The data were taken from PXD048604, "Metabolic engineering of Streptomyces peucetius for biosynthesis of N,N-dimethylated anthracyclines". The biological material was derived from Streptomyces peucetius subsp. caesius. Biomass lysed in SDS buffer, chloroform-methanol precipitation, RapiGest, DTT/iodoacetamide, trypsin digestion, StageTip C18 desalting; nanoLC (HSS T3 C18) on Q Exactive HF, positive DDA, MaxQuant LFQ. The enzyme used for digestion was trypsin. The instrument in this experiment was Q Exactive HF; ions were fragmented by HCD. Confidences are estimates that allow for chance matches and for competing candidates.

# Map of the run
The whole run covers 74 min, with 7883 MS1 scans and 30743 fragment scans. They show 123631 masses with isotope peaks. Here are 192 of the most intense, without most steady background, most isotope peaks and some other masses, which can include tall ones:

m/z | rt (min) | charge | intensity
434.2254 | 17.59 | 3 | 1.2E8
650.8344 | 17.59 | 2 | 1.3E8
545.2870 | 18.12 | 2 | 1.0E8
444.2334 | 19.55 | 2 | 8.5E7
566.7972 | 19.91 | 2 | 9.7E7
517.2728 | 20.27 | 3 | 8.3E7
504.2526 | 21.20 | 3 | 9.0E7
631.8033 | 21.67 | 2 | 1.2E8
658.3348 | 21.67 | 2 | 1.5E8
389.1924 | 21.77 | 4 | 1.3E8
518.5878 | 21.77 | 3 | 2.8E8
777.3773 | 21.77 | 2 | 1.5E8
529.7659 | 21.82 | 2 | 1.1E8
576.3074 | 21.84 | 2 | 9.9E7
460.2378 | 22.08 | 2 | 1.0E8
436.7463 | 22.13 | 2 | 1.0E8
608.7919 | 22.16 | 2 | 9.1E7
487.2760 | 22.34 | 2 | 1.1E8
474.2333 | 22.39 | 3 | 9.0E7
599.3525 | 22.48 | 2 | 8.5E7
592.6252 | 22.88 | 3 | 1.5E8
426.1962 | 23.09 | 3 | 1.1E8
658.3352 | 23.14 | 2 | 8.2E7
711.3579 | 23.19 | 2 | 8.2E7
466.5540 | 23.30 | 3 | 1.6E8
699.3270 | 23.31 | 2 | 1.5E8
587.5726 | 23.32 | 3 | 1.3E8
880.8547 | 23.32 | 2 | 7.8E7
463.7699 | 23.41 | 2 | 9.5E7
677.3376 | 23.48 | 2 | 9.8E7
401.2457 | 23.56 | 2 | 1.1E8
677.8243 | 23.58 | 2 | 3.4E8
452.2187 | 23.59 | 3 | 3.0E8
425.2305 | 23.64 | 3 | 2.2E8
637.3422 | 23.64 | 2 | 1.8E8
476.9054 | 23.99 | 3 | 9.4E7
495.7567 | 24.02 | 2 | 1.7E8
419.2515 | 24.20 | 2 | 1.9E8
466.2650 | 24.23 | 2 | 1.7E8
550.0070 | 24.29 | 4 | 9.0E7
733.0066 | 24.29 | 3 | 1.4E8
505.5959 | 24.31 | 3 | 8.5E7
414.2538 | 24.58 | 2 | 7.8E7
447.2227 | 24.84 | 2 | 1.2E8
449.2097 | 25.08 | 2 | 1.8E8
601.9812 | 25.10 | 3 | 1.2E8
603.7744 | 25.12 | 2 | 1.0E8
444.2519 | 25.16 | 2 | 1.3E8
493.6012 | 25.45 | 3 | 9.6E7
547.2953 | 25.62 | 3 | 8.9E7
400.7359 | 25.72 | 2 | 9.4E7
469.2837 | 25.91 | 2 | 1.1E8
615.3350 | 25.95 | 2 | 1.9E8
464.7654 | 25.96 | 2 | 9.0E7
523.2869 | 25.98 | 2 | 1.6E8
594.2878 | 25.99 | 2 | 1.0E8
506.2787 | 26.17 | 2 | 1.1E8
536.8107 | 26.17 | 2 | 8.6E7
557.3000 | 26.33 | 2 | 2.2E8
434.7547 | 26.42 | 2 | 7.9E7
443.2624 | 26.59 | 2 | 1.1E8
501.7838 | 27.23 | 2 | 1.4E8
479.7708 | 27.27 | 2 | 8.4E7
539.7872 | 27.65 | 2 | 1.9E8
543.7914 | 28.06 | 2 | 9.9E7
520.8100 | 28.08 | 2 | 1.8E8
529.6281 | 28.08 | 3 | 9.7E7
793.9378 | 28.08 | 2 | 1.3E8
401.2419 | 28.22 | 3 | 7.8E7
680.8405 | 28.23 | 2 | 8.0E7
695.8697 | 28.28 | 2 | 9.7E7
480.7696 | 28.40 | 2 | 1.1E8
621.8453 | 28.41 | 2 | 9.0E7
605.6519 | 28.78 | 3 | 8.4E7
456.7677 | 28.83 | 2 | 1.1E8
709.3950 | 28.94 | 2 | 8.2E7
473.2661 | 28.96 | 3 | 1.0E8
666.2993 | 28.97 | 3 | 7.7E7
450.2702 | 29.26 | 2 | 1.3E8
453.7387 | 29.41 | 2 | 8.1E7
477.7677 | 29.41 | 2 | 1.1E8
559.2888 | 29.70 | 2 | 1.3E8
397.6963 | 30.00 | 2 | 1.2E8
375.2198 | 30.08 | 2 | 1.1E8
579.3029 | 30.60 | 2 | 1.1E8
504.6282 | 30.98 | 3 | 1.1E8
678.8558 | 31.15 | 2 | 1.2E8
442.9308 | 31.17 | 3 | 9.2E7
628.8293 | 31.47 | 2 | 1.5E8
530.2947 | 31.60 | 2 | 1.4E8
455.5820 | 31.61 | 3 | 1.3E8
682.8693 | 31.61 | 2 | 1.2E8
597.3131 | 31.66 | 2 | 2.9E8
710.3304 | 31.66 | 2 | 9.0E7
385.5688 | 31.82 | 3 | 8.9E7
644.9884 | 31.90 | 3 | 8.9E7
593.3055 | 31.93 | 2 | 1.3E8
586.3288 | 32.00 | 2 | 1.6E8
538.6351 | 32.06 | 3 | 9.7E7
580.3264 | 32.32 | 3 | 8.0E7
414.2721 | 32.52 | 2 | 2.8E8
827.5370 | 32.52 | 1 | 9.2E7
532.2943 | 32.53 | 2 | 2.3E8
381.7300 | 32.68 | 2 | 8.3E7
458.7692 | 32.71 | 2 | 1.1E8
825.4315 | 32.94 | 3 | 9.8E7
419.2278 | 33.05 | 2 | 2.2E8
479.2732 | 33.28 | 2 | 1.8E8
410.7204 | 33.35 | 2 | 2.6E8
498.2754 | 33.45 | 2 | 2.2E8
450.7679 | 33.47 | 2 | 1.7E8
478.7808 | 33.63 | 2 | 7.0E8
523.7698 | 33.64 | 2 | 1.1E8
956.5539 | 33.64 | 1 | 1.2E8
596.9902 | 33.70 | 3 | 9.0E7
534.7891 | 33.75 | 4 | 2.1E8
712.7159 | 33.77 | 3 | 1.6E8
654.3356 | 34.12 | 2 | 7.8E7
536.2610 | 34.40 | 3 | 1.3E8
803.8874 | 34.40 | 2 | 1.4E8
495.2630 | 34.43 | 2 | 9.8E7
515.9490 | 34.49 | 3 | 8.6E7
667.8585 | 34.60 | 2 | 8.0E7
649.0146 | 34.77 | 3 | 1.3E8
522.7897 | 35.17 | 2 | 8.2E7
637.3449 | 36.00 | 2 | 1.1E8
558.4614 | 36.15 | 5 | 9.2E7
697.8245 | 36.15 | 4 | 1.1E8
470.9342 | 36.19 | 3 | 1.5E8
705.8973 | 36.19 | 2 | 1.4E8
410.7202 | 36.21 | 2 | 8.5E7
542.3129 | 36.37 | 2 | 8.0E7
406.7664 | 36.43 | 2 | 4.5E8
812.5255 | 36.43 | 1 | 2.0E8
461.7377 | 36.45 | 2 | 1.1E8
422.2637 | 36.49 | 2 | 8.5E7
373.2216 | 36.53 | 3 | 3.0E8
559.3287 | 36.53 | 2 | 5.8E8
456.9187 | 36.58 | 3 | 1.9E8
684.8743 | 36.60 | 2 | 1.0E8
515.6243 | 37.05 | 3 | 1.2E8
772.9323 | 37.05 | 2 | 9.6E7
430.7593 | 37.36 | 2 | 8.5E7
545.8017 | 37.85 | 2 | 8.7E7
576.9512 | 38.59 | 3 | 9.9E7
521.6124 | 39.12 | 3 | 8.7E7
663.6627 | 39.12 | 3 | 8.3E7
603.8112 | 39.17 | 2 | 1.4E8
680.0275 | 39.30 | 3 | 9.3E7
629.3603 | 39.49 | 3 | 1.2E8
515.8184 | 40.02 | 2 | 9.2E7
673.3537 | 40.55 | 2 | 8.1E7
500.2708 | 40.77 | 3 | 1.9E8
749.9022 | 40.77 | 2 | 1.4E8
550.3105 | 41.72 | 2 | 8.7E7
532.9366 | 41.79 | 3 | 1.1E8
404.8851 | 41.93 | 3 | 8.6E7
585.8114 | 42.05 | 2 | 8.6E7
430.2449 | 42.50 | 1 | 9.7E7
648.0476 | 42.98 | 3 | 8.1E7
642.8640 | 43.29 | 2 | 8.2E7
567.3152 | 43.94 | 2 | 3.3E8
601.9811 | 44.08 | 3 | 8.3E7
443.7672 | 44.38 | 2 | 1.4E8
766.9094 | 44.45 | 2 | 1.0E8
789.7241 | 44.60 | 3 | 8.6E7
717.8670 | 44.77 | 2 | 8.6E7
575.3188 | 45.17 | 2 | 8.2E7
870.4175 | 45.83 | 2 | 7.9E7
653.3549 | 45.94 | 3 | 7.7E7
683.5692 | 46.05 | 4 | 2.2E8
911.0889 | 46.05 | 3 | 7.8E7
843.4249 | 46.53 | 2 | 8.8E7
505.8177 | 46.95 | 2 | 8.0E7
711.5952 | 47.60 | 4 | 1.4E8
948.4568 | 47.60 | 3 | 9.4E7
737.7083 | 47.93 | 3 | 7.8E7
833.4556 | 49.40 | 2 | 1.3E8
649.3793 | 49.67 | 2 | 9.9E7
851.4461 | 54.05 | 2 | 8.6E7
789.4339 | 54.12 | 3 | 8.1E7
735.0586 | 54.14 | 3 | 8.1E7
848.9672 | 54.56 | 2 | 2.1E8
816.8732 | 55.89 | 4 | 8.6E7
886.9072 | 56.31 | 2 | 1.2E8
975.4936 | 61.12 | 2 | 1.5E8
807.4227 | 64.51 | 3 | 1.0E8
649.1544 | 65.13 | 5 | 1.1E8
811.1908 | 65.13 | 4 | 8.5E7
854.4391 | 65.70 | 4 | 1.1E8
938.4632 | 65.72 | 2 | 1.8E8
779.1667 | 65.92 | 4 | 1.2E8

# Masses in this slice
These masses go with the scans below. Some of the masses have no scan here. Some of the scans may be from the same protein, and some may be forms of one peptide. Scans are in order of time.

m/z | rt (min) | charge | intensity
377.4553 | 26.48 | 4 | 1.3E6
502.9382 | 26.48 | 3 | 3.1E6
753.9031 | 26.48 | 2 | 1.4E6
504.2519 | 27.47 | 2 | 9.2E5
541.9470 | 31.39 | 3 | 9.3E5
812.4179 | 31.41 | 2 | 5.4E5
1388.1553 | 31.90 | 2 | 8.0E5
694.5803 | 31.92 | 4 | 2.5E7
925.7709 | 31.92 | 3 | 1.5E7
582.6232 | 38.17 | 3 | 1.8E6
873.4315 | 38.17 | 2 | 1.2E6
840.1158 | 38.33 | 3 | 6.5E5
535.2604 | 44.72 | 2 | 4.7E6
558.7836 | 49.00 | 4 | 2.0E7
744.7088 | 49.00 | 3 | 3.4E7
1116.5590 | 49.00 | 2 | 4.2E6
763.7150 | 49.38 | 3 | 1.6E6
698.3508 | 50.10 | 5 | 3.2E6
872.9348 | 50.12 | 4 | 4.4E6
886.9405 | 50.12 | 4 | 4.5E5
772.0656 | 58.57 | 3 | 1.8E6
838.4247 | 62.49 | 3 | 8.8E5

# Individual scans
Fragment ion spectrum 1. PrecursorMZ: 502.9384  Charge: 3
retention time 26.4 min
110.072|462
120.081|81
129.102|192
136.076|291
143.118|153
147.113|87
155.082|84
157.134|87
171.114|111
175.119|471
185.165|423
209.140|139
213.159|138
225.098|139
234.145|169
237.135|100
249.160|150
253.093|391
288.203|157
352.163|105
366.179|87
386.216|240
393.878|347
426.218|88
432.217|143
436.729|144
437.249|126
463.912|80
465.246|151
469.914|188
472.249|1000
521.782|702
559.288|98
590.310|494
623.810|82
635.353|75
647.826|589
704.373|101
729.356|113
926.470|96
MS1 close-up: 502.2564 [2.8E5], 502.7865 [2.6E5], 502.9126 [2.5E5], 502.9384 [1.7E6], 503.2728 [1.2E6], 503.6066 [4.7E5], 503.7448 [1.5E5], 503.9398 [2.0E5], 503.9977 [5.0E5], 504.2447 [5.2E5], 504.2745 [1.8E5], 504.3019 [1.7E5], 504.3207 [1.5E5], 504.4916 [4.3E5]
Assignment: VLDHVAAC[+57.0215]VRPGGR
Confidence: 99%
Next best: n/a
Peak labels: imm. H at 110.072; int. VA-28 at 143.118; int. PG at 155.082; int. VA at 171.114; y1 at 175.119; a2 at 185.165; int. HV-28 at 209.140; b2 at 213.159; int. DH-28 at 225.098; int. HV at 237.135; int. DH at 253.093; int. DHV at 352.163; int. LDH at 366.179; y4 at 386.216; y11(3+) at 393.878; y12(3+) at 432.217; y8(2+) at 436.729; a4 at 437.249; b4 at 465.246; y13(3+) at 469.914; y9(2+) at 472.249; y10(2+) at 521.782; y11(2+) at 590.310; b6 at 635.353; y12(2+) at 647.826; y13(2+) at 704.373; y9-17 at 926.470

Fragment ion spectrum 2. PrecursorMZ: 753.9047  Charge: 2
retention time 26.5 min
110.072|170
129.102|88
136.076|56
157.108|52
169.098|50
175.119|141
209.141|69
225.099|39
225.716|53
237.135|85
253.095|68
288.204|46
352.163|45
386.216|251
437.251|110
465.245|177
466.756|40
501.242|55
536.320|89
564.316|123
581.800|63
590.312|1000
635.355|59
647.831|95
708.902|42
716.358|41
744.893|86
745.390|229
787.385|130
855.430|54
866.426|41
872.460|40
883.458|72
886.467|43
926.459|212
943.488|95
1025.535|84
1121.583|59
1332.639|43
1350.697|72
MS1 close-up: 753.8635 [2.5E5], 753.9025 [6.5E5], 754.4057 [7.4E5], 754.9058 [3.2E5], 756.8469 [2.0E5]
The same neutral mass as scan 1, in a different charge state and at about the same time. Recurring here: scan 1's b4, b6, y1, y4, y11(2+) and y12(2+).
Assignment: VLDHVAAC[+57.0215]VRPGGR
Confidence: 99%
Next best: n/a
Peak labels: imm. H at 110.072; y1-18 at 157.108; y1 at 175.119; int. HV-28 at 209.141; int. DH-28 at 225.099; int. HV at 237.135; int. DH at 253.095; int. DHV at 352.163; y4 at 386.216; a4 at 437.251; b4 at 465.245; a5 at 536.320; b5 at 564.316; y11-17(2+) at 581.800; y11(2+) at 590.312; b6 at 635.355; y12(2+) at 647.831; precursor-18(2+) at 744.893; precursor-17(2+) at 745.390; y8-17 at 855.430; b8 at 866.426; y8 at 872.460; y9-17 at 926.459; y9 at 943.488; y10-17 at 1025.535; b10 at 1121.583

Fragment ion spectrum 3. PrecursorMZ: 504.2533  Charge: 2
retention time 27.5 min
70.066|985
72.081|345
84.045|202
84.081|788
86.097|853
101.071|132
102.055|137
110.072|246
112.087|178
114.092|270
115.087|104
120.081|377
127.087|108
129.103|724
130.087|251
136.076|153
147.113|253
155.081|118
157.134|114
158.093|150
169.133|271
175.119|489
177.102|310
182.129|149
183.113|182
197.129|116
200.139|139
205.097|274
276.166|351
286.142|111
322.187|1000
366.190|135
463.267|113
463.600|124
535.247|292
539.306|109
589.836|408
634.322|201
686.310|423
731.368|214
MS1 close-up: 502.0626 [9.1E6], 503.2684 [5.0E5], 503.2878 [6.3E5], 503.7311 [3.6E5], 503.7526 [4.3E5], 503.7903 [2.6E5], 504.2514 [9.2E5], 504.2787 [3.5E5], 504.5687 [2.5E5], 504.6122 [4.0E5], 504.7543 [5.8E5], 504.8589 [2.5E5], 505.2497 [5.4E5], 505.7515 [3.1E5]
Assignment: EGDRLDFR
Confidence: 80%
Next best: n/a
Peak labels: imm. E-18 at 84.045; imm. L/I at 86.097; a1 at 102.055; imm. R-17 at 112.087; imm. F at 120.081; y1-17 at 158.093; y1 at 175.119; b5(2+) at 286.142; y2 at 322.187; b6 at 686.310

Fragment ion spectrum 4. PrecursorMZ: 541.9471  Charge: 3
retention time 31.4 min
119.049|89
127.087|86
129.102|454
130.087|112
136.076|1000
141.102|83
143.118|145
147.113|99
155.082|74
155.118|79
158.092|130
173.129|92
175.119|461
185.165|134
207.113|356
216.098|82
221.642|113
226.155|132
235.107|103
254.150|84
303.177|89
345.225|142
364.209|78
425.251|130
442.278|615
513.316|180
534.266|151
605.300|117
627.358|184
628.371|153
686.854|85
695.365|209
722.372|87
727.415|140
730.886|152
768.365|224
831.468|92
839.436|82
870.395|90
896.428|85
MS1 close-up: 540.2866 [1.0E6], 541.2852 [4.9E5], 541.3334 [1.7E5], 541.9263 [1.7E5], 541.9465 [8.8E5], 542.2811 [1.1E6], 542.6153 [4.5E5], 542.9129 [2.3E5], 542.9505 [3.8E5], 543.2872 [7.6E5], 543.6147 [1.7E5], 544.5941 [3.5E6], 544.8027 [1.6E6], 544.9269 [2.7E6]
Assignment: YAYRVDQTNAPGLR
Confidence: 99%
Next best: n/a
Peak labels: int. PG-28 at 127.087; imm. Y at 136.076; int. PG at 155.082; y1-17 at 158.092; y1 at 175.119; a2 at 207.113; int. TN at 216.098; y4(2+) at 221.642; b2 at 235.107; y3 at 345.225; y4-17 at 425.251; y4 at 442.278; y5 at 513.316; int. YRVD at 534.266; y6 at 627.358; y12-17(2+) at 686.854; y12(2+) at 695.365; y13-17(2+) at 722.372; y13(2+) at 730.886; b6 at 768.365; y8-17 at 839.436; b7 at 896.428

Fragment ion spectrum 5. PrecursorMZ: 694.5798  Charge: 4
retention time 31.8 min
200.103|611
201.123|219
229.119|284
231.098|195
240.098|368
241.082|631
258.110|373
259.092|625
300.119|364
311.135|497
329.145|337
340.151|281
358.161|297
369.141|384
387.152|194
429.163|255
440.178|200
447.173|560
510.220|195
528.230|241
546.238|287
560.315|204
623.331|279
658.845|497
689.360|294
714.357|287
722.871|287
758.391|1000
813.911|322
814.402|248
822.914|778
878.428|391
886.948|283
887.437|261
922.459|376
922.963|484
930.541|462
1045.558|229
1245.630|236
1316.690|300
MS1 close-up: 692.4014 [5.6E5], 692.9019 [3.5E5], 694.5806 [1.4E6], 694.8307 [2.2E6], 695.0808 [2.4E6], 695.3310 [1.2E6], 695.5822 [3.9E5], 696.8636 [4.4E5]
Assignment: STEEVEEQAQEAQAAEDLKERQEK
Confidence: 99%
Next best: n/a
Peak labels: int. QA at 200.103; int. EV-28 at 201.123; int. EV at 229.119; int. TE at 231.098; int. EQ-18 at 240.098; int. EE-18 at 241.082; int. EQ at 258.110; int. EE at 259.092; b3-18 at 300.119; int. EQA-18 at 311.135; int. EQA at 329.145; int. EEV-18 at 340.151; int. EEV at 358.161; int. EEQ-18 at 369.141; int. EEQ at 387.152; b4-18 at 429.163; b4 at 447.173; b5-18 at 528.230; b5 at 546.238; y4 at 560.315; y10(2+) at 623.331; y11(2+) at 658.845; y5 at 689.360; y12-17(2+) at 714.357; y12(2+) at 722.871; y13(2+) at 758.391; y14-18(2+) at 813.911; y14-17(2+) at 814.402; y14(2+) at 822.914; y15-17(2+) at 878.428; y15(2+) at 886.948; y16(2+) at 922.459; y16(2+)+i at 922.963; y7 at 930.541; y8 at 1045.558; y10 at 1245.630; y11 at 1316.690

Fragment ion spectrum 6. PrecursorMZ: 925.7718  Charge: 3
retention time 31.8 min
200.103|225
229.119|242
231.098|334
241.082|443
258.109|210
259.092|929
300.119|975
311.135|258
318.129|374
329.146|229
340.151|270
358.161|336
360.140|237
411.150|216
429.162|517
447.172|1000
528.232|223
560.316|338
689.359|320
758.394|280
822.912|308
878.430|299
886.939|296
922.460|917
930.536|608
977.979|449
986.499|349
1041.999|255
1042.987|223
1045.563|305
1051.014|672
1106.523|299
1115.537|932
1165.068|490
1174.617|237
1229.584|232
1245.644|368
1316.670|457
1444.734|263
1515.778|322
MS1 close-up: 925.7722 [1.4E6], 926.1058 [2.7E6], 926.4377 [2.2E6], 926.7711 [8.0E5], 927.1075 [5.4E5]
The same neutral mass as scan 5, at another charge and at about the same time. Shared peaks include that scan's y7, y8, y10, y11, y13(2+), y14(2+), y15(2+) and y16(2+).
Assignment: STEEVEEQAQEAQAAEDLKERQEK
Confidence: 99%
Next best: n/a
Peak labels: int. QA at 200.103; int. EV at 229.119; int. TE at 231.098; int. EE-18 at 241.082; int. EQ at 258.109; int. EE at 259.092; b3-18 at 300.119; int. EQA-18 at 311.135; b3 at 318.129; int. EQA at 329.146; int. EEV-18 at 340.151; int. EEV at 358.161; int. TEE at 360.140; b4-18 at 429.162; b4 at 447.172; b5-18 at 528.232; y4 at 560.316; y5 at 689.359; y13(2+) at 758.394; y14(2+) at 822.912; y15-17(2+) at 878.430; y15(2+) at 886.939; y16(2+) at 922.460; y7 at 930.536; y17-17(2+) at 977.979; y17(2+) at 986.499; y18-18(2+) at 1041.999; y8 at 1045.563; y18(2+) at 1051.014; y19-18(2+) at 1106.523; y19(2+) at 1115.537; y20(2+) at 1165.068; y9 at 1174.617; y21(2+) at 1229.584; y10 at 1245.644; y11 at 1316.670; y12 at 1444.734; y13 at 1515.778

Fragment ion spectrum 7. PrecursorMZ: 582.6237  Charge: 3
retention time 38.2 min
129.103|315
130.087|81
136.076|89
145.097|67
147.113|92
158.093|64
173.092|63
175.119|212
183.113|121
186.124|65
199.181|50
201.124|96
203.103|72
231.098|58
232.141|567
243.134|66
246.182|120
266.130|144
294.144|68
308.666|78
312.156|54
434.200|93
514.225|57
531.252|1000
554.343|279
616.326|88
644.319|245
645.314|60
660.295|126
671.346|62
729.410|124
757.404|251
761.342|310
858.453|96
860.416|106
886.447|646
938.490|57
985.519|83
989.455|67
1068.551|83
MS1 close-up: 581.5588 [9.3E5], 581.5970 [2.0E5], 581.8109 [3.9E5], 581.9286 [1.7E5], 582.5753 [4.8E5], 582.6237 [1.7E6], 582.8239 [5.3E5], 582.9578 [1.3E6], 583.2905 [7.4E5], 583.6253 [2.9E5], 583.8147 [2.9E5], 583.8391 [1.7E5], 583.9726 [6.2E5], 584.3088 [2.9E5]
Assignment: VRDC[+57.0215]LLEVTEPSDGR
Confidence: 99%
Next best: n/a
Peak labels: y1-17 at 158.093; y1 at 175.119; int. VT-18 at 183.113; int. VT at 201.124; int. TE-28 at 203.103; int. TE at 231.098; y2 at 232.141; int. LE at 243.134; y5(2+) at 266.130; y4 at 434.200; y5-17 at 514.225; y5 at 531.252; a5 at 616.326; b5 at 644.319; y6 at 660.295; a6 at 729.410; b6 at 757.404; y7 at 761.342; a7 at 858.453; y8 at 860.416; b7 at 886.447; b8 at 985.519; y9 at 989.455; b9-18 at 1068.551

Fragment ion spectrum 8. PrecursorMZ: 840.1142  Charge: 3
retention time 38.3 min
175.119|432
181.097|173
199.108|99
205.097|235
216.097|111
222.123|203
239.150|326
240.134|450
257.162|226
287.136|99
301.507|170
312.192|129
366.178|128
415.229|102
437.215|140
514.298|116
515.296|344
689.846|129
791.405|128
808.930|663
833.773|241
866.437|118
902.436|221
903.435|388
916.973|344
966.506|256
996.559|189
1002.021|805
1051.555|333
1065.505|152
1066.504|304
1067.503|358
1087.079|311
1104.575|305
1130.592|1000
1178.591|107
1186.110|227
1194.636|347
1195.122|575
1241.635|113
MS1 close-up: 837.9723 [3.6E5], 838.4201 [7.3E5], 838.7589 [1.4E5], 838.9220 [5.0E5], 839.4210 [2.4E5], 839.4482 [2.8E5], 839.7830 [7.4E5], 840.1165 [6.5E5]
Assignment: KQSAVAVTDTTFRDAHQSLLATR picked at isotope +2
Confidence: 99%
Next best: n/a
Peak labels: y1 at 175.119; int. QS at 216.097; b2-18 at 239.150; b2-17 at 240.134; b2 at 257.162; int. QSA at 287.136; b4 at 415.229; b5 at 514.298; b5+i at 515.296; y14(2+) at 808.930; precursor-17(3+) at 833.773; y15(2+) at 866.437; y16(2+) at 916.973; y17(2+) at 966.506; y9 at 996.559; y18(2+) at 1002.021; y19(2+) at 1051.555; y20(2+) at 1087.079; y21(2+) at 1130.592; y22-17(2+) at 1186.110; y22(2+) at 1194.636

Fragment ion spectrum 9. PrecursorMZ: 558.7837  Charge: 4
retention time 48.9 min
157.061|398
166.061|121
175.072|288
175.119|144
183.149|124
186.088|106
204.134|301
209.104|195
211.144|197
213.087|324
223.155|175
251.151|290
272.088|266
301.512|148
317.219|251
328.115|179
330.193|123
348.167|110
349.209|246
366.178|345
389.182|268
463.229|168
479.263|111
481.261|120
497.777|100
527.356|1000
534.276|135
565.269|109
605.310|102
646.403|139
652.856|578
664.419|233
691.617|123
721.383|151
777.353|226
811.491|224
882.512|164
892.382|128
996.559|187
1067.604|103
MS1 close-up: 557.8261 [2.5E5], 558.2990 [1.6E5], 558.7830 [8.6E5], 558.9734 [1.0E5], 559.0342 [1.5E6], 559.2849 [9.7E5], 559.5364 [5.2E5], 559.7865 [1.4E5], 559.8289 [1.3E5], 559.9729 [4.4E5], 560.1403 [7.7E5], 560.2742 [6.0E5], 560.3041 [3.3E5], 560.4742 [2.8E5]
Assignment: SSDPDIHAAGDVANAFHPLLGK
Confidence: 90%
Next best: n/a
Peak labels: b2-18 at 157.061; b2 at 175.072; y2 at 204.134; b3-18 at 272.088; y3 at 317.219; int. DPD at 328.115; int. DIH at 366.178; int. PDIH at 463.229; y5 at 527.356; y6 at 664.419; y7 at 811.491; y8 at 882.512; y9 at 996.559; y10 at 1067.604

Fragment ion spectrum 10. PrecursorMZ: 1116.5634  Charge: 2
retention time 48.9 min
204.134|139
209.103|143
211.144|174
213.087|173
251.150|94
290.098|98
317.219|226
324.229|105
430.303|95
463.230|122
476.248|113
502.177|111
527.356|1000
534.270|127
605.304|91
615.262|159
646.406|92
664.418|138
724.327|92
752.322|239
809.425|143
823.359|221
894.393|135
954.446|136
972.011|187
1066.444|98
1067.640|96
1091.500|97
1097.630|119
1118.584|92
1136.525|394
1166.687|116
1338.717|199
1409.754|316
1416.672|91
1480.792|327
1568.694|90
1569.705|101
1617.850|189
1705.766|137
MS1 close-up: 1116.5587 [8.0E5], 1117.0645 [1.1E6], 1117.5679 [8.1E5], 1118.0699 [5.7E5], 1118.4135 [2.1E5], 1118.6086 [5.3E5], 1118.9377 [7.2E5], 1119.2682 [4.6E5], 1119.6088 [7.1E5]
The same neutral mass as scan 9, in a different charge state and at about the same time. Shared peaks include that scan's y2, y3, y5 and y6.
Assignment: SSDPDIHAAGDVANAFHPLLGK
Confidence: 99%
Next best: n/a
Peak labels: y2 at 204.134; int. HA at 209.103; int. PL at 211.144; int. DP at 213.087; int. IH at 251.150; b3 at 290.098; y3 at 317.219; int. PLL at 324.229; y4 at 430.303; int. PDIH at 463.230; b5 at 502.177; y5 at 527.356; int. PDIHA at 534.270; int. PDIHAA at 605.304; b6 at 615.262; y6 at 664.418; a7 at 724.327; b7 at 752.322; y16(2+) at 809.425; b8 at 823.359; b9 at 894.393; y19(2+) at 972.011; b11 at 1066.444; y13 at 1338.717; y14 at 1409.754; y15 at 1480.792; b16 at 1568.694; b16+i at 1569.705; y16 at 1617.850; b17 at 1705.766

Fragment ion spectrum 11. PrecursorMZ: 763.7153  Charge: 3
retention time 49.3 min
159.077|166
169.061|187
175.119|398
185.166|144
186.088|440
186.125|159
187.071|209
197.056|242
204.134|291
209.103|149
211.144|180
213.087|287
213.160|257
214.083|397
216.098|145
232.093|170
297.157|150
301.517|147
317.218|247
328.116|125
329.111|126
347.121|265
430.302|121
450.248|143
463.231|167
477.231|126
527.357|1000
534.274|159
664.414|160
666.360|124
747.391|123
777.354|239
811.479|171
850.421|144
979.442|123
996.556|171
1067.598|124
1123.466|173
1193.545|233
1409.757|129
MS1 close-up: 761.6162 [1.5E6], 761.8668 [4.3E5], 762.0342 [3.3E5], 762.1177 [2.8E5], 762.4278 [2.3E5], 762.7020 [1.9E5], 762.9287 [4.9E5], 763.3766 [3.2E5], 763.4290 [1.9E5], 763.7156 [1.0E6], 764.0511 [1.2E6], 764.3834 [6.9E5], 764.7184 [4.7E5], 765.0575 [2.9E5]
Relative to scan 10, this peptide measures about 57.01 Da heavier. Shared peaks include that scan's y2, y3, y4, y5, y6 and y14. Shifted by that mass: that scan's b11 to 1123.466.
Assignment: [+57.0215]-SSDPDIHAAGDVANAFHPLLGK
Confidence: 75%
Next best: n/a
Peak labels: int. AN at 186.088; y2-18 at 186.125; y2 at 204.134; int. HA at 209.103; int. PL at 211.144; int. DP at 213.087; b2-18 at 214.083; b2 at 232.093; y3 at 317.218; int. DPD at 328.116; b3-18 at 329.111; b3 at 347.121; y4 at 430.302; int. PDIH at 463.231; y5 at 527.357; y6 at 664.414; y7 at 811.479; y9 at 996.556; y10 at 1067.598; b11 at 1123.466; y14 at 1409.757

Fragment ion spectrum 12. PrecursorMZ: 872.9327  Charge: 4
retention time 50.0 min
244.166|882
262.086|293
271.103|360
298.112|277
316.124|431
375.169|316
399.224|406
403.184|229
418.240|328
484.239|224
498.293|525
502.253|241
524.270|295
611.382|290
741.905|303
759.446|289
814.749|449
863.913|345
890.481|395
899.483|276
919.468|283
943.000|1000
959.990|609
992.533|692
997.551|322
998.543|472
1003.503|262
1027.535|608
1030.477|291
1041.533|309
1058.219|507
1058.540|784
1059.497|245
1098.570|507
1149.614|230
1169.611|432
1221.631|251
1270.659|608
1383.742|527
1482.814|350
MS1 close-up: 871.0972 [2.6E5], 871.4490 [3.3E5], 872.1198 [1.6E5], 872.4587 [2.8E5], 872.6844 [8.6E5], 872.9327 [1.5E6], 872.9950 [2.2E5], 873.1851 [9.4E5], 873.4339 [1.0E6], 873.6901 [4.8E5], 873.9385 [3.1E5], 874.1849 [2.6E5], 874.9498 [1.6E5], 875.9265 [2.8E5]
Assignment: GSGNPADRQFC[+57.0215]GGSLVSDTVVLTAAHC[+57.0215]VTGTKPK picked at isotope +1
Confidence: 90%
Next best: n/a
Peak labels: y2 at 244.166; b4-18 at 298.112; b4 at 316.124; int. VSDT at 403.184; y14(2+) at 741.905; y8 at 890.481; y17(2+) at 899.483; y18(2+) at 943.000; y19(2+) at 992.533; y9 at 1027.535; b10 at 1030.477; y10 at 1098.570; y23(2+) at 1149.614; y11 at 1169.611; y12 at 1270.659; y13 at 1383.742; y14 at 1482.814

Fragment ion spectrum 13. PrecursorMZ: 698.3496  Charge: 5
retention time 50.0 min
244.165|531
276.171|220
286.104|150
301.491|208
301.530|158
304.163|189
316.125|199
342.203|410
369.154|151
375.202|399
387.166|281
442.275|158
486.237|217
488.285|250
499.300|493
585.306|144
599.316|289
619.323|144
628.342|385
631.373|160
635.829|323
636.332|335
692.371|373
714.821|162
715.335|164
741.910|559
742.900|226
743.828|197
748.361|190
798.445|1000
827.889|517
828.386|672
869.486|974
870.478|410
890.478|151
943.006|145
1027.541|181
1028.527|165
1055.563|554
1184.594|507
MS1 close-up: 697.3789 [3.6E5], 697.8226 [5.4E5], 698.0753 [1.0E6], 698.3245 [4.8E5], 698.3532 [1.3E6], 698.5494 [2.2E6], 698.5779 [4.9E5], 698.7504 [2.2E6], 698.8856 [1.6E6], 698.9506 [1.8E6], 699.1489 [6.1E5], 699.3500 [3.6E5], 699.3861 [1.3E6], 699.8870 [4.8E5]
Assignment: GSGNPADRQFC[+57.0215]GGSLVSDTVVLTAAHC[+57.0215]VTGTKPK
Confidence: 90%
Next best: n/a
Peak labels: y2 at 244.165; b4 at 316.125; y11(2+) at 585.306; y6 at 631.373; y12(2+) at 635.829; y12(2+)+i at 636.332; y13(2+) at 692.371; y14(2+) at 741.910; b15-18(2+) at 743.828; y8 at 890.478; y18(2+) at 943.006; y9 at 1027.541
Likely interfering peptide: LVEWAVAEGGPIR, charge 2, m/z 698.89; its peaks: b3 at 342.203; y4 at 442.275; y5 at 499.300; b5 at 599.316; y6 at 628.342; y8 at 798.445; y9 at 869.486; y10 at 1055.563

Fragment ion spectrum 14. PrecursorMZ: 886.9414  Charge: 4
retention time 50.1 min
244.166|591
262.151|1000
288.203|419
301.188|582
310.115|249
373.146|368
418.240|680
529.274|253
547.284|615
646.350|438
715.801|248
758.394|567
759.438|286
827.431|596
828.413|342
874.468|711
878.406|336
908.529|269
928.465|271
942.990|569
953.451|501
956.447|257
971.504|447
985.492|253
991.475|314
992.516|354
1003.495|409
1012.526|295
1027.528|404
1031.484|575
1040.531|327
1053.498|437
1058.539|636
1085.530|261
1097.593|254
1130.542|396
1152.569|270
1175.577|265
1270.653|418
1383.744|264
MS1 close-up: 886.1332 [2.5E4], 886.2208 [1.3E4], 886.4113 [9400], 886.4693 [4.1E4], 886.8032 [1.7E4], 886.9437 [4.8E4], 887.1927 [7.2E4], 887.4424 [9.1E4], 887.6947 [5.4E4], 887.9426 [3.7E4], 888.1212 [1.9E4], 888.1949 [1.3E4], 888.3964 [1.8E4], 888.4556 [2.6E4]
Assignment: [+57.0215]-GSGNPADRQFC[+57.0215]GGSLVSDTVVLTAAHC[+57.0215]VTGTKPK
Confidence: 30%
Next best: n/a
Peak labels: y2 at 244.166; b4 at 373.146; b14-18(2+) at 715.801; y18(2+) at 942.990; y19(2+) at 992.516; y9 at 1027.528; y11-17 at 1152.569; y12 at 1270.653; y13 at 1383.744

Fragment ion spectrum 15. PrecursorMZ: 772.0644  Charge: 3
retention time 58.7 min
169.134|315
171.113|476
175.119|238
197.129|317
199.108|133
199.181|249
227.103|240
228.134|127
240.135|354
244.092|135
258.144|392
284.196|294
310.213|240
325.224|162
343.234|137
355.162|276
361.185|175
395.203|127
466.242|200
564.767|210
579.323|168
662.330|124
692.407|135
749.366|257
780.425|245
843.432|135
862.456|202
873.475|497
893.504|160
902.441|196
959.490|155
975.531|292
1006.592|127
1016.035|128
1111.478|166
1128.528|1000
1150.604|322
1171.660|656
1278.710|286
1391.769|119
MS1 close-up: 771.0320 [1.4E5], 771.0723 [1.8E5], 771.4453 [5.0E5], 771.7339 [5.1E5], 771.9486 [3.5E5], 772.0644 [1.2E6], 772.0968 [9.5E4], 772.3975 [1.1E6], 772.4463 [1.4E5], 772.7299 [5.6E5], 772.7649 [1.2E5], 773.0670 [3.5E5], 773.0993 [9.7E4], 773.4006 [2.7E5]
Assignment: VFNTLGEVLNVPEENANIGER
Confidence: 60%
Next best: n/a
Peak labels: y1 at 175.119; b3 at 361.185; y10(2+) at 564.767; b8-17 at 843.432; y8 at 902.441; y10 at 1128.528
Likely interfering peptide: AVIIGDPEQIKSEELLLAYGR, charge 3, m/z 772.10; its peaks: b2 at 171.113; b3 at 284.196; y3 at 395.203; y4 at 466.242; y5 at 579.323; y6 at 692.407; y10 at 1150.604; y11 at 1278.710

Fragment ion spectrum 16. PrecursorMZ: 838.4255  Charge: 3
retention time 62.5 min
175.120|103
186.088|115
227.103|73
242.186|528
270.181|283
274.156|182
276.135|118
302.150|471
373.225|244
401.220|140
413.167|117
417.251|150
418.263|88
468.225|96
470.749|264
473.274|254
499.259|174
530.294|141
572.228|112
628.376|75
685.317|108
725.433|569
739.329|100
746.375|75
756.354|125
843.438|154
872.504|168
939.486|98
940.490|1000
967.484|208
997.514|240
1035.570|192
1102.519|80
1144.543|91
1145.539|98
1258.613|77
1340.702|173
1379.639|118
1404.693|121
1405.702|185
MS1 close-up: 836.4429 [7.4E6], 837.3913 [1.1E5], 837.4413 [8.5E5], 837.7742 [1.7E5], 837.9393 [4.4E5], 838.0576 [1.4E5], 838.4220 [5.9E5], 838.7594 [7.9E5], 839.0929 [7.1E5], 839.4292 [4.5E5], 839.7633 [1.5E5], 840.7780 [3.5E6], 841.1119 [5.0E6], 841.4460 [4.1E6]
Assignment: FRGSIWGYPEGEVYFPGSPIVR
Confidence: 90%
Next best: n/a
Peak labels: y1 at 175.120; y6 at 628.376; y7 at 725.433; y8 at 872.504; a8 at 939.486; b8 at 967.484; y9 at 1035.570; b12 at 1379.639

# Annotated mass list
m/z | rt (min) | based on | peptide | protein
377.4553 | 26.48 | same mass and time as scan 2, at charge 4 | VLDHVAAC[+57.0215]VRPGGR | -
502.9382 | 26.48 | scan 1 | VLDHVAAC[+57.0215]VRPGGR | -
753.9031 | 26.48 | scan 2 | VLDHVAAC[+57.0215]VRPGGR | -
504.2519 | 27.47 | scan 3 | EGDRLDFR (uncertain) | -
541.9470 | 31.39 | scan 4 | YAYRVDQTNAPGLR | SRPBCC family protein (A0ABY6I4A6)
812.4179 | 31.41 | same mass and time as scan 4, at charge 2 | YAYRVDQTNAPGLR | SRPBCC family protein (A0ABY6I4A6)
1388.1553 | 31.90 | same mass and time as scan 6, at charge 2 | STEEVEEQAQEAQAAEDLKERQEK | -
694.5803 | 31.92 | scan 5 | STEEVEEQAQEAQAAEDLKERQEK | -
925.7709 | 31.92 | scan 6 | STEEVEEQAQEAQAAEDLKERQEK | -
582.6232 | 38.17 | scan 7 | VRDC[+57.0215]LLEVTEPSDGR | -
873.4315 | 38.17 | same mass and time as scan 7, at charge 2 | VRDC[+57.0215]LLEVTEPSDGR | -
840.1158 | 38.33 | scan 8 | KQSAVAVTDTTFRDAHQSLLATR picked at isotope +2 | -
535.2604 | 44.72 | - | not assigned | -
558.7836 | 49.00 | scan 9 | SSDPDIHAAGDVANAFHPLLGK | -
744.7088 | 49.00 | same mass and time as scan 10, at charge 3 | SSDPDIHAAGDVANAFHPLLGK | -
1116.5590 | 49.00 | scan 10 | SSDPDIHAAGDVANAFHPLLGK | -
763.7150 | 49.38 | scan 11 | [+57.0215]-SSDPDIHAAGDVANAFHPLLGK (uncertain) | -
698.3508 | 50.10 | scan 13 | GSGNPADRQFC[+57.0215]GGSLVSDTVVLTAAHC[+57.0215]VTGTKPK | -
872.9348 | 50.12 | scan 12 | GSGNPADRQFC[+57.0215]GGSLVSDTVVLTAAHC[+57.0215]VTGTKPK picked at isotope +1 | -
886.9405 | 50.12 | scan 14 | [+57.0215]-GSGNPADRQFC[+57.0215]GGSLVSDTVVLTAAHC[+57.0215]VTGTKPK (only a guess) | -
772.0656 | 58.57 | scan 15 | VFNTLGEVLNVPEENANIGER (uncertain) | -
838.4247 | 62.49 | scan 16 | FRGSIWGYPEGEVYFPGSPIVR | -